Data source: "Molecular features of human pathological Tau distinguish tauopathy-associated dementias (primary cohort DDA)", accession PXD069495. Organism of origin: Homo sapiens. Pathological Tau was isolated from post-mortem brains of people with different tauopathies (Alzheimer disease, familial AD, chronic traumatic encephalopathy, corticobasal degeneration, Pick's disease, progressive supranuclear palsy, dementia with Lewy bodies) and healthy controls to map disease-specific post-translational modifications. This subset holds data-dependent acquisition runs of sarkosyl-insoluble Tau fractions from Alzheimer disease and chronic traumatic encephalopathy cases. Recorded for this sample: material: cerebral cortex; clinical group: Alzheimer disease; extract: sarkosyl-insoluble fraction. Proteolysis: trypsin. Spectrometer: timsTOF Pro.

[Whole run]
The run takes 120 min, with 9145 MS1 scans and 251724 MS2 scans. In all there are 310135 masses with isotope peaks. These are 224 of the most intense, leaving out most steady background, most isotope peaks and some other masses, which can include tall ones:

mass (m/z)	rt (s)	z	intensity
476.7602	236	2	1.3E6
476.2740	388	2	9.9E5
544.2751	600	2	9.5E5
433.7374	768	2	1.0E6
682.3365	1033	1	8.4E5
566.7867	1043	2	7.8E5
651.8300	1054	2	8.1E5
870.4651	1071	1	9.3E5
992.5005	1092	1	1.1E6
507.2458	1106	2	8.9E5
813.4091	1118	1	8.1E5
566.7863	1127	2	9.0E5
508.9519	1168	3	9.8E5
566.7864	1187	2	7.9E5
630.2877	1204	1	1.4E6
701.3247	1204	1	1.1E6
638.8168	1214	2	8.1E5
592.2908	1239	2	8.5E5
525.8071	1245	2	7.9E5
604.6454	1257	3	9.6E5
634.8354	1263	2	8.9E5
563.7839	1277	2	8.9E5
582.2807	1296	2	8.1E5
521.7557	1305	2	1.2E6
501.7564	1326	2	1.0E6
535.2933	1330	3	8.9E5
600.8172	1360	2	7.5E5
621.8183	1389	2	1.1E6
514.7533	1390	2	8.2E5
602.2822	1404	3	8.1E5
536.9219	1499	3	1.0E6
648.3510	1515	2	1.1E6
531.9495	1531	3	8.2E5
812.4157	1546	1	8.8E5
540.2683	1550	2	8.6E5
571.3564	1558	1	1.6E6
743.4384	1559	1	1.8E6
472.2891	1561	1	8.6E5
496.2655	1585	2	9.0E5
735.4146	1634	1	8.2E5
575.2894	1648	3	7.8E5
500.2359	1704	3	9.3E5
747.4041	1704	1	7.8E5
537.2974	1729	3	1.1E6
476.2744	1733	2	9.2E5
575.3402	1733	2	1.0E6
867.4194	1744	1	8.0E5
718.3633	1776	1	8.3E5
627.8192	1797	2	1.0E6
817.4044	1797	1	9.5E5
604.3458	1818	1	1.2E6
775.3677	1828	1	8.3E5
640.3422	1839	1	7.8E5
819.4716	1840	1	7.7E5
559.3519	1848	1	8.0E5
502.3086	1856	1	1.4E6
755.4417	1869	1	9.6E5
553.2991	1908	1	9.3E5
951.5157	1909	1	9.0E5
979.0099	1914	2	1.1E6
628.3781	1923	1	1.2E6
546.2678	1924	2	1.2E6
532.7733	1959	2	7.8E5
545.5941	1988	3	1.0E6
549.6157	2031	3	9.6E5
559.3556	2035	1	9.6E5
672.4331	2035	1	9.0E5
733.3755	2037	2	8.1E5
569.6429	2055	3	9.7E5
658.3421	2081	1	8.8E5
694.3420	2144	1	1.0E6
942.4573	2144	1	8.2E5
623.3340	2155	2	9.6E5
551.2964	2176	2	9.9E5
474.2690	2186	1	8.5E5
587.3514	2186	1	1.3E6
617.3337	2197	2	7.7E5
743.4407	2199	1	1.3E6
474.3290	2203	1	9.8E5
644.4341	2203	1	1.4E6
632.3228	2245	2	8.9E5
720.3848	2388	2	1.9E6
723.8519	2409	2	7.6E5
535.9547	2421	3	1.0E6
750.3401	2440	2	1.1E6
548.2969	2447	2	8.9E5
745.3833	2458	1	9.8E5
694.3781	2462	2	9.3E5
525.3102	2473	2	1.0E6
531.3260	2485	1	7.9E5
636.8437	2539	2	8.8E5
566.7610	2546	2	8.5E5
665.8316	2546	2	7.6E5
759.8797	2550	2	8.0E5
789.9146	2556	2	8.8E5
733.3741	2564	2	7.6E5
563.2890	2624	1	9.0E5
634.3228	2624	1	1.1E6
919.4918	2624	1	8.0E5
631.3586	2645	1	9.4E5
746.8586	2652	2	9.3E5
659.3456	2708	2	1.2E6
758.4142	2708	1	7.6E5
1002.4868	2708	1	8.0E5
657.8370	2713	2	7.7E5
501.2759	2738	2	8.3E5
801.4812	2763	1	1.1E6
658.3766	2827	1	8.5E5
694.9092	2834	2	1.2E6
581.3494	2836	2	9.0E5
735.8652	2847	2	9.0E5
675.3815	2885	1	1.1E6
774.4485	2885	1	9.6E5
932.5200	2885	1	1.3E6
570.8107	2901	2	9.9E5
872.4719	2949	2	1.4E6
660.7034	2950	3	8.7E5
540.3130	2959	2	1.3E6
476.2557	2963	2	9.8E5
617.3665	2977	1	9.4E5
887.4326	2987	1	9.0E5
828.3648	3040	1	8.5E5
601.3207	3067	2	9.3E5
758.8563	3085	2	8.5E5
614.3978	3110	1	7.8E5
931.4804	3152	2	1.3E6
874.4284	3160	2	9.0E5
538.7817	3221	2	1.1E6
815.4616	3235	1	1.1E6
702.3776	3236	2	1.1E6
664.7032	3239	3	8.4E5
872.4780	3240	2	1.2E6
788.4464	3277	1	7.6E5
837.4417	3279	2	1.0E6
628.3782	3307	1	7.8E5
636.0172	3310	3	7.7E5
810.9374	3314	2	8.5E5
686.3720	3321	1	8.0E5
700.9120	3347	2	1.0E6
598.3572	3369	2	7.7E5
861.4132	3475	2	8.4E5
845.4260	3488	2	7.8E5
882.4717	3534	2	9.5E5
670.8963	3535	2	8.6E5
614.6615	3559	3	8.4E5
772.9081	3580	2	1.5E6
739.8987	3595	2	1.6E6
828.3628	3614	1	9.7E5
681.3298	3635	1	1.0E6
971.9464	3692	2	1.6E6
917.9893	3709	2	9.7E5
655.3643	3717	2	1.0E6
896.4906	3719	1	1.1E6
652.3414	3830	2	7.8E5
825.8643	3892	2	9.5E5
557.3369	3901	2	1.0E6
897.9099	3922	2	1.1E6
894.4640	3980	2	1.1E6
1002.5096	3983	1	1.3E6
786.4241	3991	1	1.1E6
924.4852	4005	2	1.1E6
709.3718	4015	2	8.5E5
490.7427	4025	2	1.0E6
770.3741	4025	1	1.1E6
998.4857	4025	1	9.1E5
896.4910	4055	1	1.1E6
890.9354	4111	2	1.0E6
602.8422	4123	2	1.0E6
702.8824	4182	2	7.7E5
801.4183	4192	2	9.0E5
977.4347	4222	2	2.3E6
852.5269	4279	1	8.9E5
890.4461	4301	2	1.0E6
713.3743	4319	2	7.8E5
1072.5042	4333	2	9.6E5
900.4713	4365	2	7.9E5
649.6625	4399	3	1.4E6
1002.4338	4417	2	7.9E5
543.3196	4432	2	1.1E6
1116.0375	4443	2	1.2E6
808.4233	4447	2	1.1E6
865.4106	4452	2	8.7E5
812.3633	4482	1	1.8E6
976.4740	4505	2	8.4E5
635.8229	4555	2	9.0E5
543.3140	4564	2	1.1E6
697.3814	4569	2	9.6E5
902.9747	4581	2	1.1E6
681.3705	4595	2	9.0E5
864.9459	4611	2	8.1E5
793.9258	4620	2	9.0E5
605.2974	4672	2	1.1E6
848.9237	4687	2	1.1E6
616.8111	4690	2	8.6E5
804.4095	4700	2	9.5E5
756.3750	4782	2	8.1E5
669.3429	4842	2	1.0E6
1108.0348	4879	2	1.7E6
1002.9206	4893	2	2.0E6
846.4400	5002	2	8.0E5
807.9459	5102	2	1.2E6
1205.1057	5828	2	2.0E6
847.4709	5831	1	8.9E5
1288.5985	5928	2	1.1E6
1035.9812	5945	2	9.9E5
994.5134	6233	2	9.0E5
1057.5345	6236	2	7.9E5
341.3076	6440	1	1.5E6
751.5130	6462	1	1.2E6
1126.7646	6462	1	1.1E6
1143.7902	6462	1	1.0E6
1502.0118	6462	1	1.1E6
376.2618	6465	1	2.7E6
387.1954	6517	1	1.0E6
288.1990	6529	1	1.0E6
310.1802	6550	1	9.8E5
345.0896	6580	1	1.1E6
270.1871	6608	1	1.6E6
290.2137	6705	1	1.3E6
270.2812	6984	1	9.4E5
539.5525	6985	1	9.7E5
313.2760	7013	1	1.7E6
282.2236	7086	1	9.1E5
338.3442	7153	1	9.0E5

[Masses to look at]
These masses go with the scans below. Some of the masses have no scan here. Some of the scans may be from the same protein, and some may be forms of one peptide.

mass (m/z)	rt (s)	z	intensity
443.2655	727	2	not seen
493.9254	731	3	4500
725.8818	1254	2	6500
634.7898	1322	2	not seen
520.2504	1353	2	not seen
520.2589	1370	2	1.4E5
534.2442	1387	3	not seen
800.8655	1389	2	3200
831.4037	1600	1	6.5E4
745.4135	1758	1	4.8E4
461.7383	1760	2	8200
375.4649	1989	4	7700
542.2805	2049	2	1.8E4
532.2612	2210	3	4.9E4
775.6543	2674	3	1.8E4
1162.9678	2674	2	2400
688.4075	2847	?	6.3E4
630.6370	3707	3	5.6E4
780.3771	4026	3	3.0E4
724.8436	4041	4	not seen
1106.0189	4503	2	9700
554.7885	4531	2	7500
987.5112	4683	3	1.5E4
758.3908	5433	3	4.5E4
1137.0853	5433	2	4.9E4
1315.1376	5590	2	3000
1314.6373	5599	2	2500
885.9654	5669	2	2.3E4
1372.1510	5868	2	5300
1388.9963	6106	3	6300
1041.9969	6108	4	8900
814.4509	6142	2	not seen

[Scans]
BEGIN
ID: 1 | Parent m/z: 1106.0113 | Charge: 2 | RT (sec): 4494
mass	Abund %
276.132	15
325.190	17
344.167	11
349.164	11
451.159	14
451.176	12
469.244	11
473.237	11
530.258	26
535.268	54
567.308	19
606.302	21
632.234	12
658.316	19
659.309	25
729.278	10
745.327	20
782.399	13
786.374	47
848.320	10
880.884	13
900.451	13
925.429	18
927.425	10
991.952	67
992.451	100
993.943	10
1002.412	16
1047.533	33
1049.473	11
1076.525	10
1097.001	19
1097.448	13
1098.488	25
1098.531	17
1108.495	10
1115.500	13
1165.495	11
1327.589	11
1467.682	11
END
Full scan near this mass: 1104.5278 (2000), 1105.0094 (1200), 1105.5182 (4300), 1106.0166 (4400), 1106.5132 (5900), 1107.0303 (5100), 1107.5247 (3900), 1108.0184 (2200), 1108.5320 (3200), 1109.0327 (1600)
ID: IDC[+71.0371]DNLEQYFIQQGGGPDK (confident)
From: ATP-dependent RNA helicase DDX1 (DDX1, Q92499)
Annotated peaks: y5 at 473.237, y6 at 530.258, y7 at 658.316, y8 at 786.374, y17(2+) at 991.952, y18(2+) at 1049.473, b5 at 632.234, b6 at 745.327, b8 at 1002.412, b9 at 1165.495, parent-18(2+) at 1097.001, y17(2+)+i at 992.451

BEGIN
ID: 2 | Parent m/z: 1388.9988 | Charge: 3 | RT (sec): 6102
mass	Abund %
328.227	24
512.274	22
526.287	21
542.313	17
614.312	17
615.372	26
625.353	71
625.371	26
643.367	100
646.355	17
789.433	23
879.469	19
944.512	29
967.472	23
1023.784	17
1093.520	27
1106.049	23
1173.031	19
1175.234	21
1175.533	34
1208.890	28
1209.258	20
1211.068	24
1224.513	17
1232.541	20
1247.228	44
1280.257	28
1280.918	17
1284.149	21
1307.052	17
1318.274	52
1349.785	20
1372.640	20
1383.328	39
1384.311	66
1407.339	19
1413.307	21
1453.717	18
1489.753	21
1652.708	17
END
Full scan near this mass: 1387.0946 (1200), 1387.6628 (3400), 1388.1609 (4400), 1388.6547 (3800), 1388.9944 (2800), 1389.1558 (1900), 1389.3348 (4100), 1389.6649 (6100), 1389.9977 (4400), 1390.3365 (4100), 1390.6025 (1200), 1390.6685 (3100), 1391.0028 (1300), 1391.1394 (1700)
ID: LTIVDTPGFGDAVNNTEC[+71.0371]WKPVAEYIDQQFEQYFR (possible)
From: Septin-4 (SEPTIN4, O43236), if the peptide is right
Annotated peaks: y18(2+) at 1211.068, b3 at 328.227, b5 at 542.313, b6 at 643.367, b9 at 944.512, b6-18 at 625.353, a6 at 615.372, parent-17(3+) at 1383.328

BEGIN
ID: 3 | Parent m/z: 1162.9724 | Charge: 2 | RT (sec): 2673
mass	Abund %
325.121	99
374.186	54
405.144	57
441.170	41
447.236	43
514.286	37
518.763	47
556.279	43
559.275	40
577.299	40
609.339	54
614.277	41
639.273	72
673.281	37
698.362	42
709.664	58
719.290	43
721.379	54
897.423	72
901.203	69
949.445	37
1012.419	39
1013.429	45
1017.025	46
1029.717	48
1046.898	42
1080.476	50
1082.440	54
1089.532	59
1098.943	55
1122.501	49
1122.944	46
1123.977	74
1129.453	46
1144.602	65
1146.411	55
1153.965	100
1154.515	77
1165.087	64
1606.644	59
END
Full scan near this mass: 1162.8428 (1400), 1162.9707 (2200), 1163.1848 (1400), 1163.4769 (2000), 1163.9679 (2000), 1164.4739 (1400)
ID: AGC[+71.0371]EC[+71.0371]LNESDEHGFDNC[+71.0371]LR (possible)
From: Thioredoxin-like protein 1 (TXNL1, O43396), if the peptide is right
Annotated peaks: y13 at 1606.644, y17(2+) at 1098.943, b6 at 719.290, y4-17 at 559.275, y11-18(2+) at 673.281, b10-18 at 1146.411, parent-18(2+) at 1153.965

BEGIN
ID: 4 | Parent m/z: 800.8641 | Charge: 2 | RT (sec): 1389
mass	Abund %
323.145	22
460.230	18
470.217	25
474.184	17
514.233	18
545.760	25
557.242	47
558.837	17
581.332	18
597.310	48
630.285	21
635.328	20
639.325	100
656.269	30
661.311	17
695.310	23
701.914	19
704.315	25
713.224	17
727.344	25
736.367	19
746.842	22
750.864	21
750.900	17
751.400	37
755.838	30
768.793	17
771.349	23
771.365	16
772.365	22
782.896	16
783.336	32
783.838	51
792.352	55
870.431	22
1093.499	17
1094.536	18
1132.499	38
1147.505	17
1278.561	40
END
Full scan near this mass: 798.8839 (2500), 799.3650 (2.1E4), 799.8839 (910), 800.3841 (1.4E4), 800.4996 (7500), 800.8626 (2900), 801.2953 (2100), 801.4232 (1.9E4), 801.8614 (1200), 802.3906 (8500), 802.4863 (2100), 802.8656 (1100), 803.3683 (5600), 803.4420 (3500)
ID: GHQFSC[+71.0371]VC[+71.0371]LHGDR (confident)
From: ATP-dependent RNA helicase DDX1 (DDX1, Q92499)
Annotated peaks: y5 at 597.310, y6 at 771.349, y7 at 870.431, y10 at 1278.561, b3 at 323.145, b4 at 470.217, b5 at 557.242, y8-17(2+) at 514.233, y11-17(2+) at 695.310, parent-17(2+) at 792.352

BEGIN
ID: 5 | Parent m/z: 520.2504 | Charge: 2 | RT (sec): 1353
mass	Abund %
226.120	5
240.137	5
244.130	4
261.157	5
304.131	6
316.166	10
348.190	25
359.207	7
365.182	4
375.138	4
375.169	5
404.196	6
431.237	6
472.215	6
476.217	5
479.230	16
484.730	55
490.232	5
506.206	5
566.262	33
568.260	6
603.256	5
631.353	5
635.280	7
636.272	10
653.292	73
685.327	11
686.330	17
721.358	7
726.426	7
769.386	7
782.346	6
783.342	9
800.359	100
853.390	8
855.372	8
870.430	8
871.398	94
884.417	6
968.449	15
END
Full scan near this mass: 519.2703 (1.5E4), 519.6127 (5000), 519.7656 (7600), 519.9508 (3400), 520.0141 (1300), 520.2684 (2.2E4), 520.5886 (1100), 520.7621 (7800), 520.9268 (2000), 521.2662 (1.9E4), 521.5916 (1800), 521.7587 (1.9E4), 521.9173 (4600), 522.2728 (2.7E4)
ID: APAFSSMSNK (confident)
From: Thioredoxin-like protein 1 (TXNL1, O43396)
Annotated peaks: y2 at 261.157, y3 at 348.190, y4 at 479.230, y5 at 566.262, y6 at 653.292, y7 at 800.359, y8 at 871.398, y9 at 968.449, y9(2+) at 484.730, b3 at 240.137, y2-17 at 244.130, y6-18 at 635.280, y6-17 at 636.272, y7-18 at 782.346, y7-17 at 783.342, y8-18 at 853.390, y9-17(2+) at 476.217, internal PAF at 316.166, internal PAFSS at 490.232

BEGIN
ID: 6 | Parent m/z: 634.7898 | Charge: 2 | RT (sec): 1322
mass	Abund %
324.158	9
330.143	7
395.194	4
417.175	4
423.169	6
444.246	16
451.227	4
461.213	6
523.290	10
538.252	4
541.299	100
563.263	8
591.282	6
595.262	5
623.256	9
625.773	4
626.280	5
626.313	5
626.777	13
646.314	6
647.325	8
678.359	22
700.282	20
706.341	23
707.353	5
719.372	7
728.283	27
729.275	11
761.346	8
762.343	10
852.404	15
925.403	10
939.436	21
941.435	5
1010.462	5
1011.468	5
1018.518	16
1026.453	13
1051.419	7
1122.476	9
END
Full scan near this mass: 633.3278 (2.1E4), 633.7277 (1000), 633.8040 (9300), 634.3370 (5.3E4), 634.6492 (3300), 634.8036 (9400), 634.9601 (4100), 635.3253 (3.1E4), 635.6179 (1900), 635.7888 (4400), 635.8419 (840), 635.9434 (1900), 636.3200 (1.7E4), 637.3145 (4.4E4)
ID: SGNASC[+71.0371]HPPEAK (confident)
From: Septin-4 (SEPTIN4, O43236)
Annotated peaks: y4 at 444.246, y5 at 541.299, y6 at 678.359, y7 at 852.404, y8 at 939.436, y9 at 1010.462, y11(2+) at 591.282, b4 at 330.143, b5 at 417.175, b7 at 728.283, b10 at 1051.419, b11 at 1122.476, y5-18 at 523.290, y8-18(2+) at 461.213, a7 at 700.282, parent-18(2+) at 625.773, parent-17(2+) at 626.280, internal PPE at 324.158, internal PPEA at 395.194, y9+i at 1011.468

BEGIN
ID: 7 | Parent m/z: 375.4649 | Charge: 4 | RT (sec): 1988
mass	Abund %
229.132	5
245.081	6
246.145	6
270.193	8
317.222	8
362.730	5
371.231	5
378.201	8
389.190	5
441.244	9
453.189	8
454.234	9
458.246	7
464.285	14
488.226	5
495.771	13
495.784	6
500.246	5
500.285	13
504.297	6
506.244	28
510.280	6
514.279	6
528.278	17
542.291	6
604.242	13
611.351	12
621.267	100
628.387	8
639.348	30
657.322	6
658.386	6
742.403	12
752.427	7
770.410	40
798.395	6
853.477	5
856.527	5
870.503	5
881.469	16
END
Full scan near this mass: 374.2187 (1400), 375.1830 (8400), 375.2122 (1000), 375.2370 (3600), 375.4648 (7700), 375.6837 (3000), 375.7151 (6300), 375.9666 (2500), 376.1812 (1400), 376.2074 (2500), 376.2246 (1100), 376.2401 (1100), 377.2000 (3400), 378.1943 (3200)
ID: unidentified

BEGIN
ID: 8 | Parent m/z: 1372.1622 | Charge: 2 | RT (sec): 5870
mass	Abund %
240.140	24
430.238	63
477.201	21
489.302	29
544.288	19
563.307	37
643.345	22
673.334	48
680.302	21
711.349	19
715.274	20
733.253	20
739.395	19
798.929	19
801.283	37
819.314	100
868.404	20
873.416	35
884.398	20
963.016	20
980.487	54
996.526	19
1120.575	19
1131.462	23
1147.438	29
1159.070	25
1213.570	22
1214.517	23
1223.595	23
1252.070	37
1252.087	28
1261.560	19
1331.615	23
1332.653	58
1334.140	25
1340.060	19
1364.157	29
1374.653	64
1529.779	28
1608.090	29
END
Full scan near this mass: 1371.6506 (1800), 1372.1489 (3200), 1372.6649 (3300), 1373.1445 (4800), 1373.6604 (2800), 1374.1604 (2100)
ID: SEASEWEPNAISFPLVLDDVNPSAR (probable)
From: Discoidin domain-containing receptor 2 (DDR2, Q16832)
Annotated peaks: y4 at 430.238, y5 at 544.288, y6 at 643.345, y8 at 873.416, y14 at 1529.779, y18(2+) at 963.016, y20(2+) at 1120.575, b7 at 819.314, b11 at 1214.517

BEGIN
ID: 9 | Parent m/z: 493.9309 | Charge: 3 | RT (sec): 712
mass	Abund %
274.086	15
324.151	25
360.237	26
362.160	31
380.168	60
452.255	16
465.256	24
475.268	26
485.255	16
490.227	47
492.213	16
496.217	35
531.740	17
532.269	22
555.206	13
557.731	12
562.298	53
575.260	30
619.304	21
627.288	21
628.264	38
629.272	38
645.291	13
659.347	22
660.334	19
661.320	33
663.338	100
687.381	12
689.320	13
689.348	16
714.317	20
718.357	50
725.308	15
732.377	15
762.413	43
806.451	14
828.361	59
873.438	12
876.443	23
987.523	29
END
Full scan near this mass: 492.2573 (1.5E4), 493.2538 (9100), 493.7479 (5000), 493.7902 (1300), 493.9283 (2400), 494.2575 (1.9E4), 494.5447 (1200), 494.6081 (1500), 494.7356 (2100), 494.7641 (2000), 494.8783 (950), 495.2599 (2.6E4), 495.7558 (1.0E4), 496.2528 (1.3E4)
ID: HNQIPQVTSDGKR (confident)
From: ATP-dependent RNA helicase DDX1 (DDX1, Q92499)
Annotated peaks: y3 at 360.237, y4 at 475.268, y5 at 562.298, y6 at 663.338, y7 at 762.413, y9 at 987.523, b3 at 380.168, b6 at 718.357, y8-17 at 873.438, y9-18(2+) at 485.255, b3-18 at 362.160

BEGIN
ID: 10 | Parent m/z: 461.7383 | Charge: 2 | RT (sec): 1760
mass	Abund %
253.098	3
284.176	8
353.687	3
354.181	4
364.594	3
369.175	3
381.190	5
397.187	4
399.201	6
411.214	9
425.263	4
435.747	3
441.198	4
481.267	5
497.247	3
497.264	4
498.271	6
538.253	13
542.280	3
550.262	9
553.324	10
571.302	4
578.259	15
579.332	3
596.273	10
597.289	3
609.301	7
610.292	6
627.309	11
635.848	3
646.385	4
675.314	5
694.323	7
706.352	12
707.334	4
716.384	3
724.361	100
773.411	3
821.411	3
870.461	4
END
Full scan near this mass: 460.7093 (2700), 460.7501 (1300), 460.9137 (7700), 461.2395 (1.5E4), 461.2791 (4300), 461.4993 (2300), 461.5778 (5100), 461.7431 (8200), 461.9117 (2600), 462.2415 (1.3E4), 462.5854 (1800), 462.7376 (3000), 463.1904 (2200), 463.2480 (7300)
ID: TPPEVDHK (confident)
From: Septin-4 (SEPTIN4, O43236)
Annotated peaks: y2 at 284.176, y3 at 399.201, y4 at 498.271, y5 at 627.309, y6 at 724.361, y7 at 821.411, y7(2+) at 411.214, y3-18 at 381.190, y5-18 at 609.301, y5-17 at 610.292, y6-18 at 706.352, y6-17 at 707.334, y6-18(2+) at 353.687, internal PEVD at 441.198, internal PPEVD at 538.253, internal PEVDH at 578.259, internal PPEVDH at 675.314

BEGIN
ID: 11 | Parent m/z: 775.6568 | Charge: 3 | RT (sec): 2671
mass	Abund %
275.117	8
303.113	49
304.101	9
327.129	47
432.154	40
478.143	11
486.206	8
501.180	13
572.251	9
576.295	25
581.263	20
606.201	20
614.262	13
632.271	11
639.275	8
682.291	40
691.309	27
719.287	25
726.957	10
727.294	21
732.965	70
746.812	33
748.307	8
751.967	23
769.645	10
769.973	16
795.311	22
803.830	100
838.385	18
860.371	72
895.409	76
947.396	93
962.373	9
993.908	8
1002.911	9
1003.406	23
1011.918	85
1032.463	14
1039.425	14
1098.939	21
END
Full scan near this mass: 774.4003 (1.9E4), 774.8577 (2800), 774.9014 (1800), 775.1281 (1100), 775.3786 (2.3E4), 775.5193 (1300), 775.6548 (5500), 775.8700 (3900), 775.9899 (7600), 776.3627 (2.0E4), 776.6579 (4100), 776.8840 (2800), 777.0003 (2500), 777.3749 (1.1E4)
ID: AGC[+71.0371]EC[+71.0371]LNESDEHGFDNC[+71.0371]LR (confident)
From: Thioredoxin-like protein 1 (TXNL1, O43396)
Annotated peaks: y4 at 576.295, y5 at 691.309, y6 at 838.385, y7 at 895.409, y8 at 1032.463, y9(2+) at 581.263, y11(2+) at 682.291, y12(2+) at 746.812, y13(2+) at 803.830, y14(2+) at 860.371, y15(2+) at 947.396, y16(2+) at 1011.918, y17(2+) at 1098.939, y17(3+) at 732.965, y18(3+) at 751.967, b3 at 303.113, b4 at 432.154, b5 at 606.201, b6 at 719.287, b8 at 962.373, y9-18(2+) at 572.251, y13-17(2+) at 795.311, y16-18(2+) at 1002.911, y16-17(2+) at 1003.406, a3 at 275.117, parent-18(3+) at 769.645, parent-17(3+) at 769.973, internal C[+71.0371]EC[+71.0371] at 478.143

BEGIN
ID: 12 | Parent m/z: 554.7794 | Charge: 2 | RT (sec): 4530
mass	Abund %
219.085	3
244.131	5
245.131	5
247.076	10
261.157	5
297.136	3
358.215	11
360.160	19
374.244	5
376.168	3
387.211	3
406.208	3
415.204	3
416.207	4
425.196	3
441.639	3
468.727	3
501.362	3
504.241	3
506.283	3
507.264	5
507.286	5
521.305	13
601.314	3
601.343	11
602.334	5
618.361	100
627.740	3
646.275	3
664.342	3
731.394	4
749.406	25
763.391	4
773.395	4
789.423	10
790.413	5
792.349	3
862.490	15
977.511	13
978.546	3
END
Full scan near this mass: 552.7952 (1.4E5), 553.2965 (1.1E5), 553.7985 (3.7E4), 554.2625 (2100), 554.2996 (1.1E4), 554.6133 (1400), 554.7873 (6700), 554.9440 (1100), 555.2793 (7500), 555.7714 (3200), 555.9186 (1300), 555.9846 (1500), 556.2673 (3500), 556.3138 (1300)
ID: MDLMPFINK (confident)
From: Thioredoxin-like protein 1 (TXNL1, O43396)
Annotated peaks: y2 at 261.157, y3 at 374.244, y4 at 521.305, y5 at 618.361, y6 at 749.406, y7 at 862.490, y8 at 977.511, b2 at 247.076, b3 at 360.160, y2-17 at 244.131, y5-17 at 601.343, internal LM at 245.131, internal PFI at 358.215, internal MPF at 376.168

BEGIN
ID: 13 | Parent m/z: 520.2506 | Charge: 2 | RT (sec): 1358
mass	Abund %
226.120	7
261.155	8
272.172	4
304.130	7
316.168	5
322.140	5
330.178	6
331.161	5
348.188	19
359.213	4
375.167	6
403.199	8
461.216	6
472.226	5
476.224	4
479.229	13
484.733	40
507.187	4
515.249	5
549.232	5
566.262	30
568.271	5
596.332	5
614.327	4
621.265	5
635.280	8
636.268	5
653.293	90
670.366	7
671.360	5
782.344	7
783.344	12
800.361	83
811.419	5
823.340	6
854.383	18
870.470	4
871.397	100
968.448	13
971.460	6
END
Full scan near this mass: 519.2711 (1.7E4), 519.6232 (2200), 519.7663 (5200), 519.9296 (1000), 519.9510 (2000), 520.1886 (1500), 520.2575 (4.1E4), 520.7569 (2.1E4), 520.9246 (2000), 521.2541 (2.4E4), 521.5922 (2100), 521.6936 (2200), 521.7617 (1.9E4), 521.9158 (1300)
The same precursor as scan 5 and at about the same time. Recurring here: that scan's y3, y4, y5, y6, y7, y8, y9 and y9(2+).
ID: APAFSSMSNK (confident)
From: Thioredoxin-like protein 1 (TXNL1, O43396)
Annotated peaks: y2 at 261.155, y3 at 348.188, y4 at 479.229, y5 at 566.262, y6 at 653.293, y7 at 800.361, y8 at 871.397, y9 at 968.448, y9(2+) at 484.733, y3-18 at 330.178, y3-17 at 331.161, y4-18 at 461.216, y5-17 at 549.232, y6-18 at 635.280, y6-17 at 636.268, y7-18 at 782.344, y7-17 at 783.344, internal FSS-18 at 304.130, internal PAF at 316.168, internal FSS at 322.140, internal PAFS at 403.199

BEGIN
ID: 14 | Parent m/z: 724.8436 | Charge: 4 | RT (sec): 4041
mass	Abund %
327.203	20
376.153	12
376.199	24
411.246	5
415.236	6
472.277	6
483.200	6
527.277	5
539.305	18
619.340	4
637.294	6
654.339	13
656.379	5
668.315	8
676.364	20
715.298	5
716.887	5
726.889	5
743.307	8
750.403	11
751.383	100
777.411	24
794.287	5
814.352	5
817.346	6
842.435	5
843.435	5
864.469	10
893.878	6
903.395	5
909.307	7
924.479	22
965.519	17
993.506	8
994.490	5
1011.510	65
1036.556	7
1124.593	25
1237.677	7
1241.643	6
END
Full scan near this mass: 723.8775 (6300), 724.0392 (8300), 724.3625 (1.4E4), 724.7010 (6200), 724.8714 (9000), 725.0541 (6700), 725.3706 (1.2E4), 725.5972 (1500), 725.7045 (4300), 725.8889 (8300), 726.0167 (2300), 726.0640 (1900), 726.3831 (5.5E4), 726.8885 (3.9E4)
ID: LDPYDSSEDDKEYVGFATLPN[+0.9840]QVHR (probable)
From: Septin-4 (SEPTIN4, O43236)
Annotated peaks: y3 at 411.246, y4 at 539.305, y5 at 654.339, y6 at 751.383, y6(2+) at 376.199, y7 at 864.469, y8 at 965.519, y9 at 1036.556, internal DPY at 376.153

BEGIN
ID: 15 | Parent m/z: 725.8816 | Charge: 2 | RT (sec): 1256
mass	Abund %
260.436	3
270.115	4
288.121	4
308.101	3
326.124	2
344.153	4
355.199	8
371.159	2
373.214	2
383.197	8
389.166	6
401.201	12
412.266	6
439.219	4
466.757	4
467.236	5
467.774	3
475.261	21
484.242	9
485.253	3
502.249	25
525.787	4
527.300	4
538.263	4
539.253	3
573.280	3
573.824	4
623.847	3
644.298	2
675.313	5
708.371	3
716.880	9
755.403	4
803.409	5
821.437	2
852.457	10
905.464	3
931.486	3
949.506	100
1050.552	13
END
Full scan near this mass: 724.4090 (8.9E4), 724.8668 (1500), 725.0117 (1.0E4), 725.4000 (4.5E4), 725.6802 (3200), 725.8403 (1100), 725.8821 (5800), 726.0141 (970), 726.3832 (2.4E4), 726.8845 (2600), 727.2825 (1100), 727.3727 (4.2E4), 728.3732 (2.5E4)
ID: ADTLTPPEVDHKK (confident)
From: Septin-4 (SEPTIN4, O43236)
Annotated peaks: y3 at 412.266, y4 at 527.300, y6 at 755.403, y7 at 852.457, y8 at 949.506, y8(2+) at 475.261, y9 at 1050.552, y9(2+) at 525.787, b3 at 288.121, b4 at 401.201, b5 at 502.249, y8-18 at 931.486, y11-18(2+) at 623.847, b4-18 at 383.197, b5-18 at 484.242, parent-18(2+) at 716.880, internal PPEVDH at 675.313

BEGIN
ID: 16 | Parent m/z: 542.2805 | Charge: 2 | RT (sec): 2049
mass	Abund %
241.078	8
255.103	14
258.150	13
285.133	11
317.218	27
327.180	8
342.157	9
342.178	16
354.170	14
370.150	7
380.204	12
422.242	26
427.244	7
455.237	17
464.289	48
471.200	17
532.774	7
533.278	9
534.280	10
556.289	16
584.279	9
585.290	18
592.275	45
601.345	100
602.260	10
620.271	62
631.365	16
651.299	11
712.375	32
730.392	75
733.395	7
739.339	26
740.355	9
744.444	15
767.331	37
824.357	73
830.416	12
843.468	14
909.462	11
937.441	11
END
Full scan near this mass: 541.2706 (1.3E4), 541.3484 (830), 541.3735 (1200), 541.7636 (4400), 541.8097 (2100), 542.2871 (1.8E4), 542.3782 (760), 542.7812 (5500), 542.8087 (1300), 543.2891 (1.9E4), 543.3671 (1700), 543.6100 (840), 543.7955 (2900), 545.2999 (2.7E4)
ID: [-18.0106]-EEIEHFGIK (likely)
From: Septin-4 (SEPTIN4, O43236), if the peptide is right
Annotated peaks: y3 at 317.218, y4 at 464.289, y5 at 601.345, y6 at 730.392, y7 at 843.468, y7(2+) at 422.242, b2 at 241.078, b3 at 354.170, b5 at 620.271, b6 at 767.331, b7 at 824.357, b8 at 937.441, y6-18 at 712.375, b5-18 at 602.260, a5 at 592.275, a6 at 739.339, parent-18(2+) at 533.278, internal HF at 285.133, internal HFG at 342.157, internal HFGI at 455.237, internal EHFG at 471.200

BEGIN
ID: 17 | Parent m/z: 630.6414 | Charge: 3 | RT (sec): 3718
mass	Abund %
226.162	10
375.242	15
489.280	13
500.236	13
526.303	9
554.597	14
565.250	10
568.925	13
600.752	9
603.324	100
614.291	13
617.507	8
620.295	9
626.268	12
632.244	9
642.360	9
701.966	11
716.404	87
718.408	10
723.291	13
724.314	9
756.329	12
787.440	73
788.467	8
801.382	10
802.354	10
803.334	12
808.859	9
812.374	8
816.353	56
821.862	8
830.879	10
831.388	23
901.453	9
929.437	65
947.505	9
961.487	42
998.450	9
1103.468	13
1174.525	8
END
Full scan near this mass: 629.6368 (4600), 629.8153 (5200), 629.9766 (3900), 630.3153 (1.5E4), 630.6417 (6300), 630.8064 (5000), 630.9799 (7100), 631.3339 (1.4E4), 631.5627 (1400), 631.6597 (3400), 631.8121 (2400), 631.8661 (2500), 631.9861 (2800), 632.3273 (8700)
ID: KENEEWIC[+71.0371]AINNISR (confident)
From: DCC-interacting protein 13-beta (APPL2, Q8NEU8)
Annotated peaks: y3 at 375.242, y4 at 489.280, y5 at 603.324, y6 at 716.404, y7 at 787.440, y8 at 961.487, b6 at 816.353, b7 at 929.437, b8 at 1103.468, b9 at 1174.525

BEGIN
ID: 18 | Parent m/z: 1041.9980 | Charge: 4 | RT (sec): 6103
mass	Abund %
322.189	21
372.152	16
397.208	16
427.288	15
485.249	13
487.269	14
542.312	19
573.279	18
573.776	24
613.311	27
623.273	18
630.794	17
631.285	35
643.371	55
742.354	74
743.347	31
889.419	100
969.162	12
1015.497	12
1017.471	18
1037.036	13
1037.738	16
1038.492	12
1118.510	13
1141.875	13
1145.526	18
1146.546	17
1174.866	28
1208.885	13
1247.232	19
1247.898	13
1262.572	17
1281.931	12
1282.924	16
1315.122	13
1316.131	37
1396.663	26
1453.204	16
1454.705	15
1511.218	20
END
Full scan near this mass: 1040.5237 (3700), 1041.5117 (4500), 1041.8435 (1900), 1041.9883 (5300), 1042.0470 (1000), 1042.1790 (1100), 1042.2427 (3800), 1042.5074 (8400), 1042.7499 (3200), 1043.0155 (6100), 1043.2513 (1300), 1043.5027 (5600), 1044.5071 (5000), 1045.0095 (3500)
ID: LTIVDTPGFGDAVNNTEC[+71.0371]WKPVAEYIDQQFEQYFR (probable)
From: Septin-4 (SEPTIN4, O43236)
Annotated peaks: y2 at 322.189, y3 at 485.249, y4 at 613.311, y5 at 742.354, y6 at 889.419, y7 at 1017.471, y8 at 1145.526, y8(2+) at 573.279, y9(2+) at 630.794, y29(3+) at 1174.866, b4 at 427.288, b5 at 542.312, b6 at 643.371, b24(2+) at 1315.122, b25(2+) at 1396.663, b26(2+) at 1453.204, parent-17(4+) at 1037.738, internal DQQ at 372.152, internal PVAE at 397.208, y8(2+)+i at 573.776

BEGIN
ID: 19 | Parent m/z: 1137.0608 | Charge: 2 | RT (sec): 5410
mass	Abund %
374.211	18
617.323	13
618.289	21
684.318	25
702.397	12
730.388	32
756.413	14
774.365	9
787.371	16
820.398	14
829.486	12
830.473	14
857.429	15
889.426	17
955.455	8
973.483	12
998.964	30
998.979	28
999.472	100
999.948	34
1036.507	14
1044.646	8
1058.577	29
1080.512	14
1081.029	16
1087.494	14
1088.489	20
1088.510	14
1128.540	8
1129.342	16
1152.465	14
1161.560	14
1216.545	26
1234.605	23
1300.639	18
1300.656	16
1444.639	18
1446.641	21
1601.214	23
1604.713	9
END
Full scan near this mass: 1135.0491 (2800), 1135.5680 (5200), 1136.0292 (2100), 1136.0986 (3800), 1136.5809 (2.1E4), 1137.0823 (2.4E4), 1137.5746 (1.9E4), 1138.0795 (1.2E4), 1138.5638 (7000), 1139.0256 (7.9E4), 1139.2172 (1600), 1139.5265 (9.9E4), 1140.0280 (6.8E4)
ID: LYPWGIVEVENPGHC[+71.0371]DFVK (confident)
From: Septin-4 (SEPTIN4, O43236)
Annotated peaks: y9 at 1087.494, y10 at 1216.545, y12 at 1444.639, y15(2+) at 857.429, y17(2+) at 998.979, y18(2+) at 1080.512, b3 at 374.211, b6 at 730.388, b11 at 1300.656, y8-18 at 955.455, y14-17(2+) at 820.398, a6 at 702.397, parent-17(2+) at 1128.540

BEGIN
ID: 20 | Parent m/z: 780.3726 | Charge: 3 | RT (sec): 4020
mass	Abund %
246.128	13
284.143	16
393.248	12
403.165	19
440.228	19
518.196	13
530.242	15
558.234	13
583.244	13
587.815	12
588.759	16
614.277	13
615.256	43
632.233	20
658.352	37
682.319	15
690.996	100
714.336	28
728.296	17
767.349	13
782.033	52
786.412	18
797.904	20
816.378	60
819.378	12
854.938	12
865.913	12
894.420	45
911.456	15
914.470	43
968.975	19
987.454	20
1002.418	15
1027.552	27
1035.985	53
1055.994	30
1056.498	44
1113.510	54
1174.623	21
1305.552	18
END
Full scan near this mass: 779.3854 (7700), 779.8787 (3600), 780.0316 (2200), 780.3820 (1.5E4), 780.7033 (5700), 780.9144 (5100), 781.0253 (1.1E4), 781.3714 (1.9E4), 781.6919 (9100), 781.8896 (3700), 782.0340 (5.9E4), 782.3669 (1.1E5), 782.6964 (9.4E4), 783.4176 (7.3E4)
Compared with scan 1, this peptide measures about 128.09 Da heavier. Recurring here: that scan's b5 and b8. Shifted by that mass, divided by the ion's charge: that scan's y6 to 658.352 (y7 here), y7 to 786.412 (y8 here), y8 to 914.470 (y9 here), y17(2+) to 1055.994 (y18(2+) here), y18(2+) to 1113.510 (y19(2+) here).
ID: IDC[+71.0371]DNLEQYFIQQGGGPDKK (confident)
From: ATP-dependent RNA helicase DDX1 (DDX1, Q92499)
Annotated peaks: y7 at 658.352, y8 at 786.412, y9 at 914.470, y10 at 1027.552, y11 at 1174.623, y11(2+) at 587.815, y14(2+) at 797.904, y16(2+) at 911.456, y17(2+) at 968.975, y18(2+) at 1055.994, y19(2+) at 1113.510, b3 at 403.165, b4 at 518.196, b5 at 632.233, b8 at 1002.418, b6-17 at 728.296, y18(2+)+i at 1056.498

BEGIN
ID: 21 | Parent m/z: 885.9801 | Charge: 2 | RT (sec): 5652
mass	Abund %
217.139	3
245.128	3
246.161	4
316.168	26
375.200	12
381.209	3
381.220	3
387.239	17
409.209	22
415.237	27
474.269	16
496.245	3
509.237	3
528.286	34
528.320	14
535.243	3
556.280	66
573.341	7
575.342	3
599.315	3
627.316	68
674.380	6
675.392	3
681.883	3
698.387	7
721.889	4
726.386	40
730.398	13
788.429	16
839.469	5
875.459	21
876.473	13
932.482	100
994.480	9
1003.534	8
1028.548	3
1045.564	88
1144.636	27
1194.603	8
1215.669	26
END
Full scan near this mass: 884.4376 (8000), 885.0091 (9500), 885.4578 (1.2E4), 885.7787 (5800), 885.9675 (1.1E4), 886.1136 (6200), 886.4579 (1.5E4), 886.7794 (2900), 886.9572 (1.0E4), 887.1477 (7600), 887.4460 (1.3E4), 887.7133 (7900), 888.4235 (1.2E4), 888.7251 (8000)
ID: [-18.0106]-ESIPFAVIGSNTVVEAR (likely)
From: Septin-4 (SEPTIN4, O43236), if the peptide is right
Annotated peaks: y3 at 375.200, y4 at 474.269, y5 at 573.341, y6 at 674.380, y7 at 788.429, y8 at 875.459, y9 at 932.482, y10 at 1045.564, y11 at 1144.636, y12 at 1215.669, y13(2+) at 681.883, y14(2+) at 730.398, b4 at 409.209, b5 at 556.280, b6 at 627.316, b7 at 726.386, b8 at 839.469, y10-17 at 1028.548, y14-17(2+) at 721.889, a5 at 528.286, a7 at 698.387, internal PF at 245.128, internal PFA at 316.168, internal PFAV at 415.237, internal PFAVI at 528.320

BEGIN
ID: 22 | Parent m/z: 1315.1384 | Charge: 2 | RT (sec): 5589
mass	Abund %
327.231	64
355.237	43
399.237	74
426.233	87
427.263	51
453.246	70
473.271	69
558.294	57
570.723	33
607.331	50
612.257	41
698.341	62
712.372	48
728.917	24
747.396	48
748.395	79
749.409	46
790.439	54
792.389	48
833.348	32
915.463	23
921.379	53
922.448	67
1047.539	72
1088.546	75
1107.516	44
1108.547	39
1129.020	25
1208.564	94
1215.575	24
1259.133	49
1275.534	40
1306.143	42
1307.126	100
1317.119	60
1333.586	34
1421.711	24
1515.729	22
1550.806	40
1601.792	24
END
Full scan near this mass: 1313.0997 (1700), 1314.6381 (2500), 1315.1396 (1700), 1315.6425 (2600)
ID: TQ[+0.9840]LGAIYIDASC[+71.0371]LTWEGQQFQGK (possible) / TQLGAIYIDASC[+71.0371]LTWEGQQFQGK picked at isotope +1 (unlikely)
The extra dalton could be deamidation or an isotope peak.
From: Nuclear transport factor 2 (NUTF2, P61970), if the peptide is right
Annotated peaks for the first candidate: y5 at 607.331, y7 at 792.389, y9 at 1107.516, y10 at 1208.564, b7 at 748.395, b10 at 1047.539, b13 at 1421.711, parent-18(2+) at 1306.143, internal LGAI at 355.237

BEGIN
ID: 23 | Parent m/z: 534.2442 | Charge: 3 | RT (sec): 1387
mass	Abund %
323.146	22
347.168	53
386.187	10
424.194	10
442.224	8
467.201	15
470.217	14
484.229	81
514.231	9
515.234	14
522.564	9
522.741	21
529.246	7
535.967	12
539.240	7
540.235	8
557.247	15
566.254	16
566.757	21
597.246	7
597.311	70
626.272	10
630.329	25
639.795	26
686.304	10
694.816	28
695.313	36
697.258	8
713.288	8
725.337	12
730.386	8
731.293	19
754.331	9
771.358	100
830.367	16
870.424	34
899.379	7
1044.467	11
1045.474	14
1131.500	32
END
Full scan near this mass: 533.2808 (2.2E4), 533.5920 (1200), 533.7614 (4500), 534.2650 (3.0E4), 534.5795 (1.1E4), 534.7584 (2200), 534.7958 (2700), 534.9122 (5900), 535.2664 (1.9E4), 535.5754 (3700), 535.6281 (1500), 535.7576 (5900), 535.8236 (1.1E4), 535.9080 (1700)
Same neutral mass as scan 4, in a different charge state and at about the same time. Shared peaks include that scan's b3, b4, b5, y5, y6 and y7.
ID: GHQFSC[+71.0371]VC[+71.0371]LHGDR (confident)
From: ATP-dependent RNA helicase DDX1 (DDX1, Q92499)
Annotated peaks: y3 at 347.168, y4 at 484.229, y5 at 597.311, y6 at 771.358, y6(2+) at 386.187, y7 at 870.424, y8 at 1044.467, y8(2+) at 522.741, y9 at 1131.500, y9(2+) at 566.254, y10(2+) at 639.795, y12(3+) at 515.234, b3 at 323.146, b4 at 470.217, b5 at 557.247, b6 at 731.293, b7 at 830.367, y4-17 at 467.201, y6-17 at 754.331, y8-17(2+) at 514.231, y11-18(2+) at 694.816, y11-17(2+) at 695.313, b5-18 at 539.240, b6-18 at 713.288, y9(2+)+i at 566.757, y8+i at 1045.474

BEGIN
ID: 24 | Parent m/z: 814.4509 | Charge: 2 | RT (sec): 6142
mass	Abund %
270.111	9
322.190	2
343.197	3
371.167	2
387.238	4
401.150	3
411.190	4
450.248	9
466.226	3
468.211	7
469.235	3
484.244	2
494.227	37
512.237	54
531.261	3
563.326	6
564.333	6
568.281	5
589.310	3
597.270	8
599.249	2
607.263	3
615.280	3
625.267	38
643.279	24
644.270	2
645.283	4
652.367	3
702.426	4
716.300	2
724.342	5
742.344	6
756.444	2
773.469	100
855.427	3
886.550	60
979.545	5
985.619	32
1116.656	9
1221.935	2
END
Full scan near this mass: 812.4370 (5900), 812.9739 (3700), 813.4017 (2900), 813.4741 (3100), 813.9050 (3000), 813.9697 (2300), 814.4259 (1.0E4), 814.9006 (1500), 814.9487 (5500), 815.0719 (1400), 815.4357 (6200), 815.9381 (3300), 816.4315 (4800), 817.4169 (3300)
ID: [-17.0265]-QLADTMVLPIIQFR (confident)
From: DCC-interacting protein 13-beta (APPL2, Q8NEU8)
Annotated peaks: y2 at 322.190, y3 at 450.248, y4 at 563.326, y6 at 773.469, y7 at 886.550, y8 at 985.619, y9 at 1116.656, b4 at 411.190, b5 at 512.237, b6 at 643.279, b7 at 742.344, b8 at 855.427, y6-17 at 756.444, b5-18 at 494.227, b6-18 at 625.267, b7-18 at 724.342, a5 at 484.244, a6 at 615.280

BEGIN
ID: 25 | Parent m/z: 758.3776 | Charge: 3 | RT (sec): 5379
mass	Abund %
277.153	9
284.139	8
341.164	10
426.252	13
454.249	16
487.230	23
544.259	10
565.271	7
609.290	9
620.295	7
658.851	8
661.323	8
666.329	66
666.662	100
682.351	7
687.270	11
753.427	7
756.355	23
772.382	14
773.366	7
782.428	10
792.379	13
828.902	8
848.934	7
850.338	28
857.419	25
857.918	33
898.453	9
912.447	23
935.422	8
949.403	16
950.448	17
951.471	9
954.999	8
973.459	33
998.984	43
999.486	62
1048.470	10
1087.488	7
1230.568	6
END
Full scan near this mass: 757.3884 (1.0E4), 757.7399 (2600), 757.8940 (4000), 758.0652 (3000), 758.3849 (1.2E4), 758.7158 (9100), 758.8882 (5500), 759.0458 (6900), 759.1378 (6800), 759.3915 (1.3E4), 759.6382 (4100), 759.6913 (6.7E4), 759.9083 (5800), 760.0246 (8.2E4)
Same neutral mass as scan 19, at another charge. The peaks in common include scan 19's y9, y15(2+) and y17(2+).
ID: LYPWGIVEVENPGHC[+71.0371]DFVK (probable)
From: Septin-4 (SEPTIN4, O43236)
Annotated peaks: y8 at 973.459, y8(2+) at 487.230, y9 at 1087.488, y9(2+) at 544.259, y14(2+) at 828.902, y15(2+) at 857.419, y16(2+) at 950.448, y17(2+) at 998.984, b2 at 277.153, internal PWGIVE at 682.351, y15(2+)+i at 857.918, y17(2+)+i at 999.486

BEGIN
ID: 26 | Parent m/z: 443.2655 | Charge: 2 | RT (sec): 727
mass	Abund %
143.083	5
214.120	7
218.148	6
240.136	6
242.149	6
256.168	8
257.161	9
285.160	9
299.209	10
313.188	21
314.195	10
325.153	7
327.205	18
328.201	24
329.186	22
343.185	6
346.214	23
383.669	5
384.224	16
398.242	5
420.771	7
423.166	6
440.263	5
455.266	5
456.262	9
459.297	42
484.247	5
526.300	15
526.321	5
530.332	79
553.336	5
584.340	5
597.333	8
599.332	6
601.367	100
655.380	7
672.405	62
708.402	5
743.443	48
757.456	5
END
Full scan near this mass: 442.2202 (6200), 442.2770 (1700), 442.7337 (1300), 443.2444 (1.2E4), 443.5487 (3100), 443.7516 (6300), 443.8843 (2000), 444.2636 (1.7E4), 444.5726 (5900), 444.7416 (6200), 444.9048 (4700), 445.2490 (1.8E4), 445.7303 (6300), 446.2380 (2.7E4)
ID: AAAAAALQAK (confident)
From: Large ribosomal subunit protein uL4 (RPL4, P36578)
Annotated peaks: y2 at 218.148, y3 at 346.214, y4 at 459.297, y5 at 530.332, y6 at 601.367, y7 at 672.405, y8 at 743.443, b2 at 143.083, b3 at 214.120, b4 at 285.160, y3-17 at 329.186, y5-17(2+) at 257.161, y6-17 at 584.340, y7-17 at 655.380, y7-17(2+) at 328.201, internal AAL at 256.168, internal ALQ at 313.188, internal AAAL at 327.205, internal AALQ at 384.224

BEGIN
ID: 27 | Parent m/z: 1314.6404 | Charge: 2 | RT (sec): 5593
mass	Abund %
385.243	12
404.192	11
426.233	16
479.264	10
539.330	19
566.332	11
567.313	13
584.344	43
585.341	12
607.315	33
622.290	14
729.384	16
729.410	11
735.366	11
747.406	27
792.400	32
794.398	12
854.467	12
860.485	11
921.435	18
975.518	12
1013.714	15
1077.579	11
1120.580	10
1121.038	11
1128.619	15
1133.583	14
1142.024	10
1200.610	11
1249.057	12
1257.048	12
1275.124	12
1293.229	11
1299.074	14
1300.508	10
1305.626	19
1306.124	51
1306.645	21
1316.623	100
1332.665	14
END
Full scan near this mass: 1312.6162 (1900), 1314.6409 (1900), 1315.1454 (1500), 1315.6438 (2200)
ID: TQLGAIYIDASC[+71.0371]LTWEGQQFQGK (probable)
From: Nuclear transport factor 2 (NUTF2, P61970)
Annotated peaks: y4 at 479.264, y5 at 607.315, y6 at 735.366, y7 at 792.400, y8 at 921.435, b6 at 584.344, b7 at 747.406, b8 at 860.485, b9 at 975.518, b11 at 1133.583, b6-18 at 566.332, b6-17 at 567.313, b7-18 at 729.384, parent-18(2+) at 1305.626, parent-17(2+) at 1306.124, internal QQF at 404.192

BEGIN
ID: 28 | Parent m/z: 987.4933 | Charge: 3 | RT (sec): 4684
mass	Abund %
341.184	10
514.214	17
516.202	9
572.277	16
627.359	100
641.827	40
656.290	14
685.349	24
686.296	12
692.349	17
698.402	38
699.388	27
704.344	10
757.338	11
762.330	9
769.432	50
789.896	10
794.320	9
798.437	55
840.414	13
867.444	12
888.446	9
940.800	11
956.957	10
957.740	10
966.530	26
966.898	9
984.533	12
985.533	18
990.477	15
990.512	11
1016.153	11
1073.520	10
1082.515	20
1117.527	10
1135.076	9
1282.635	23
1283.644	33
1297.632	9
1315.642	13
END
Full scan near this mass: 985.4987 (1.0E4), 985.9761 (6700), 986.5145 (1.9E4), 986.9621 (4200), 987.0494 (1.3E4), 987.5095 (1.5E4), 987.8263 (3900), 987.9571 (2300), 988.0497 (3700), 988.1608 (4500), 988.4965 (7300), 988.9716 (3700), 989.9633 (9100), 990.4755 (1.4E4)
ID: VSQQELLSVDESVYTPDSDVAAPQINR (probable)
From: DCC-interacting protein 13-beta (APPL2, Q8NEU8)
Annotated peaks: y5 at 627.359, y6 at 698.402, y7 at 769.432, y12 at 1282.635, y12(2+) at 641.827, y13(2+) at 692.349, b5 at 572.277, b6 at 685.349, b7 at 798.437, b9 at 984.533, b12 at 1315.642, y6-17(2+) at 341.184, y20-17(2+) at 1073.520, b8-18 at 867.444, b9-18 at 966.530, b12-18 at 1297.632, internal PDSDV at 514.214, y12+i at 1283.644

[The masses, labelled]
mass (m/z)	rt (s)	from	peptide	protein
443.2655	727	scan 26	AAAAAALQAK	RPL4
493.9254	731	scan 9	HNQIPQVTSDGKR	DDX1
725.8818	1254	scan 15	ADTLTPPEVDHKK	SEPTIN4
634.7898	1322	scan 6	SGNASC[+71.0371]HPPEAK	SEPTIN4
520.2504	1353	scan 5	APAFSSMSNK	TXNL1
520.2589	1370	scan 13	APAFSSMSNK	TXNL1
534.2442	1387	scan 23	GHQFSC[+71.0371]VC[+71.0371]LHGDR	DDX1
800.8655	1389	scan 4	GHQFSC[+71.0371]VC[+71.0371]LHGDR	DDX1
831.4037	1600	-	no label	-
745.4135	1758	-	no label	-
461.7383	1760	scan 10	TPPEVDHK	SEPTIN4
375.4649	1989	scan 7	no label	-
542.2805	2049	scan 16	[-18.0106]-EEIEHFGIK (uncertain)	SEPTIN4, if the peptide is right
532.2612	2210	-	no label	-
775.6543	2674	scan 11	AGC[+71.0371]EC[+71.0371]LNESDEHGFDNC[+71.0371]LR	TXNL1
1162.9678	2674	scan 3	AGC[+71.0371]EC[+71.0371]LNESDEHGFDNC[+71.0371]LR (uncertain)	TXNL1, if the peptide is right
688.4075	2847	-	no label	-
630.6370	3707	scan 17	KENEEWIC[+71.0371]AINNISR	APPL2
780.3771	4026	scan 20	IDC[+71.0371]DNLEQYFIQQGGGPDKK	DDX1
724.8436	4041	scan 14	LDPYDSSEDDKEYVGFATLPN[+0.9840]QVHR	SEPTIN4
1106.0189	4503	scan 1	IDC[+71.0371]DNLEQYFIQQGGGPDK	DDX1
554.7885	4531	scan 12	MDLMPFINK	TXNL1
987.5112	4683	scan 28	VSQQELLSVDESVYTPDSDVAAPQINR	APPL2
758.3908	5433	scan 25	LYPWGIVEVENPGHC[+71.0371]DFVK	SEPTIN4
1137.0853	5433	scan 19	LYPWGIVEVENPGHC[+71.0371]DFVK	SEPTIN4
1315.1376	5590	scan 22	TQ[+0.9840]LGAIYIDASC[+71.0371]LTWEGQQFQGK (only a guess)	NUTF2, if the peptide is right
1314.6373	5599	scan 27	TQLGAIYIDASC[+71.0371]LTWEGQQFQGK	NUTF2
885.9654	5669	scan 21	[-18.0106]-ESIPFAVIGSNTVVEAR (uncertain)	SEPTIN4, if the peptide is right
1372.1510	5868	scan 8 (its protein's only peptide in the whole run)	SEASEWEPNAISFPLVLDDVNPSAR	DDR2 (rests on one peptide)
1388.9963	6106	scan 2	LTIVDTPGFGDAVNNTEC[+71.0371]WKPVAEYIDQQFEQYFR (uncertain)	SEPTIN4, if the peptide is right
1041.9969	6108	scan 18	LTIVDTPGFGDAVNNTEC[+71.0371]WKPVAEYIDQQFEQYFR	SEPTIN4
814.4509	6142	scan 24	[-17.0265]-QLADTMVLPIIQFR	APPL2

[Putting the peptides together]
- Scans 1, 4, 9, 20 and 23: 4 peptides of ATP-dependent RNA helicase DDX1 (DDX1, Q92499). These scans cover residues 388-400 and 517-549 of its 740 residues.
- Scans 5, 11, 12 and 13: 3 peptides of Thioredoxin-like protein 1 (TXNL1, O43396). These scans cover residues 41-50 and 124-151 of its 289 residues. Scan 3 may belong here too.
- Scans 6, 10, 14, 15, 18, 19 and 25: 6 peptides of Septin-4 (SEPTIN4, O43236). These scans cover residues 42-53, 112-136, 204-238, 291-303 and 364-382 of its 478 residues. Scans 2, 16 and 21 may belong here too.
- Scans 17, 24 and 28: 3 peptides of DCC-interacting protein 13-beta (APPL2, Q8NEU8). These scans cover residues 106-119, 249-275 and 361-375 of its 664 residues.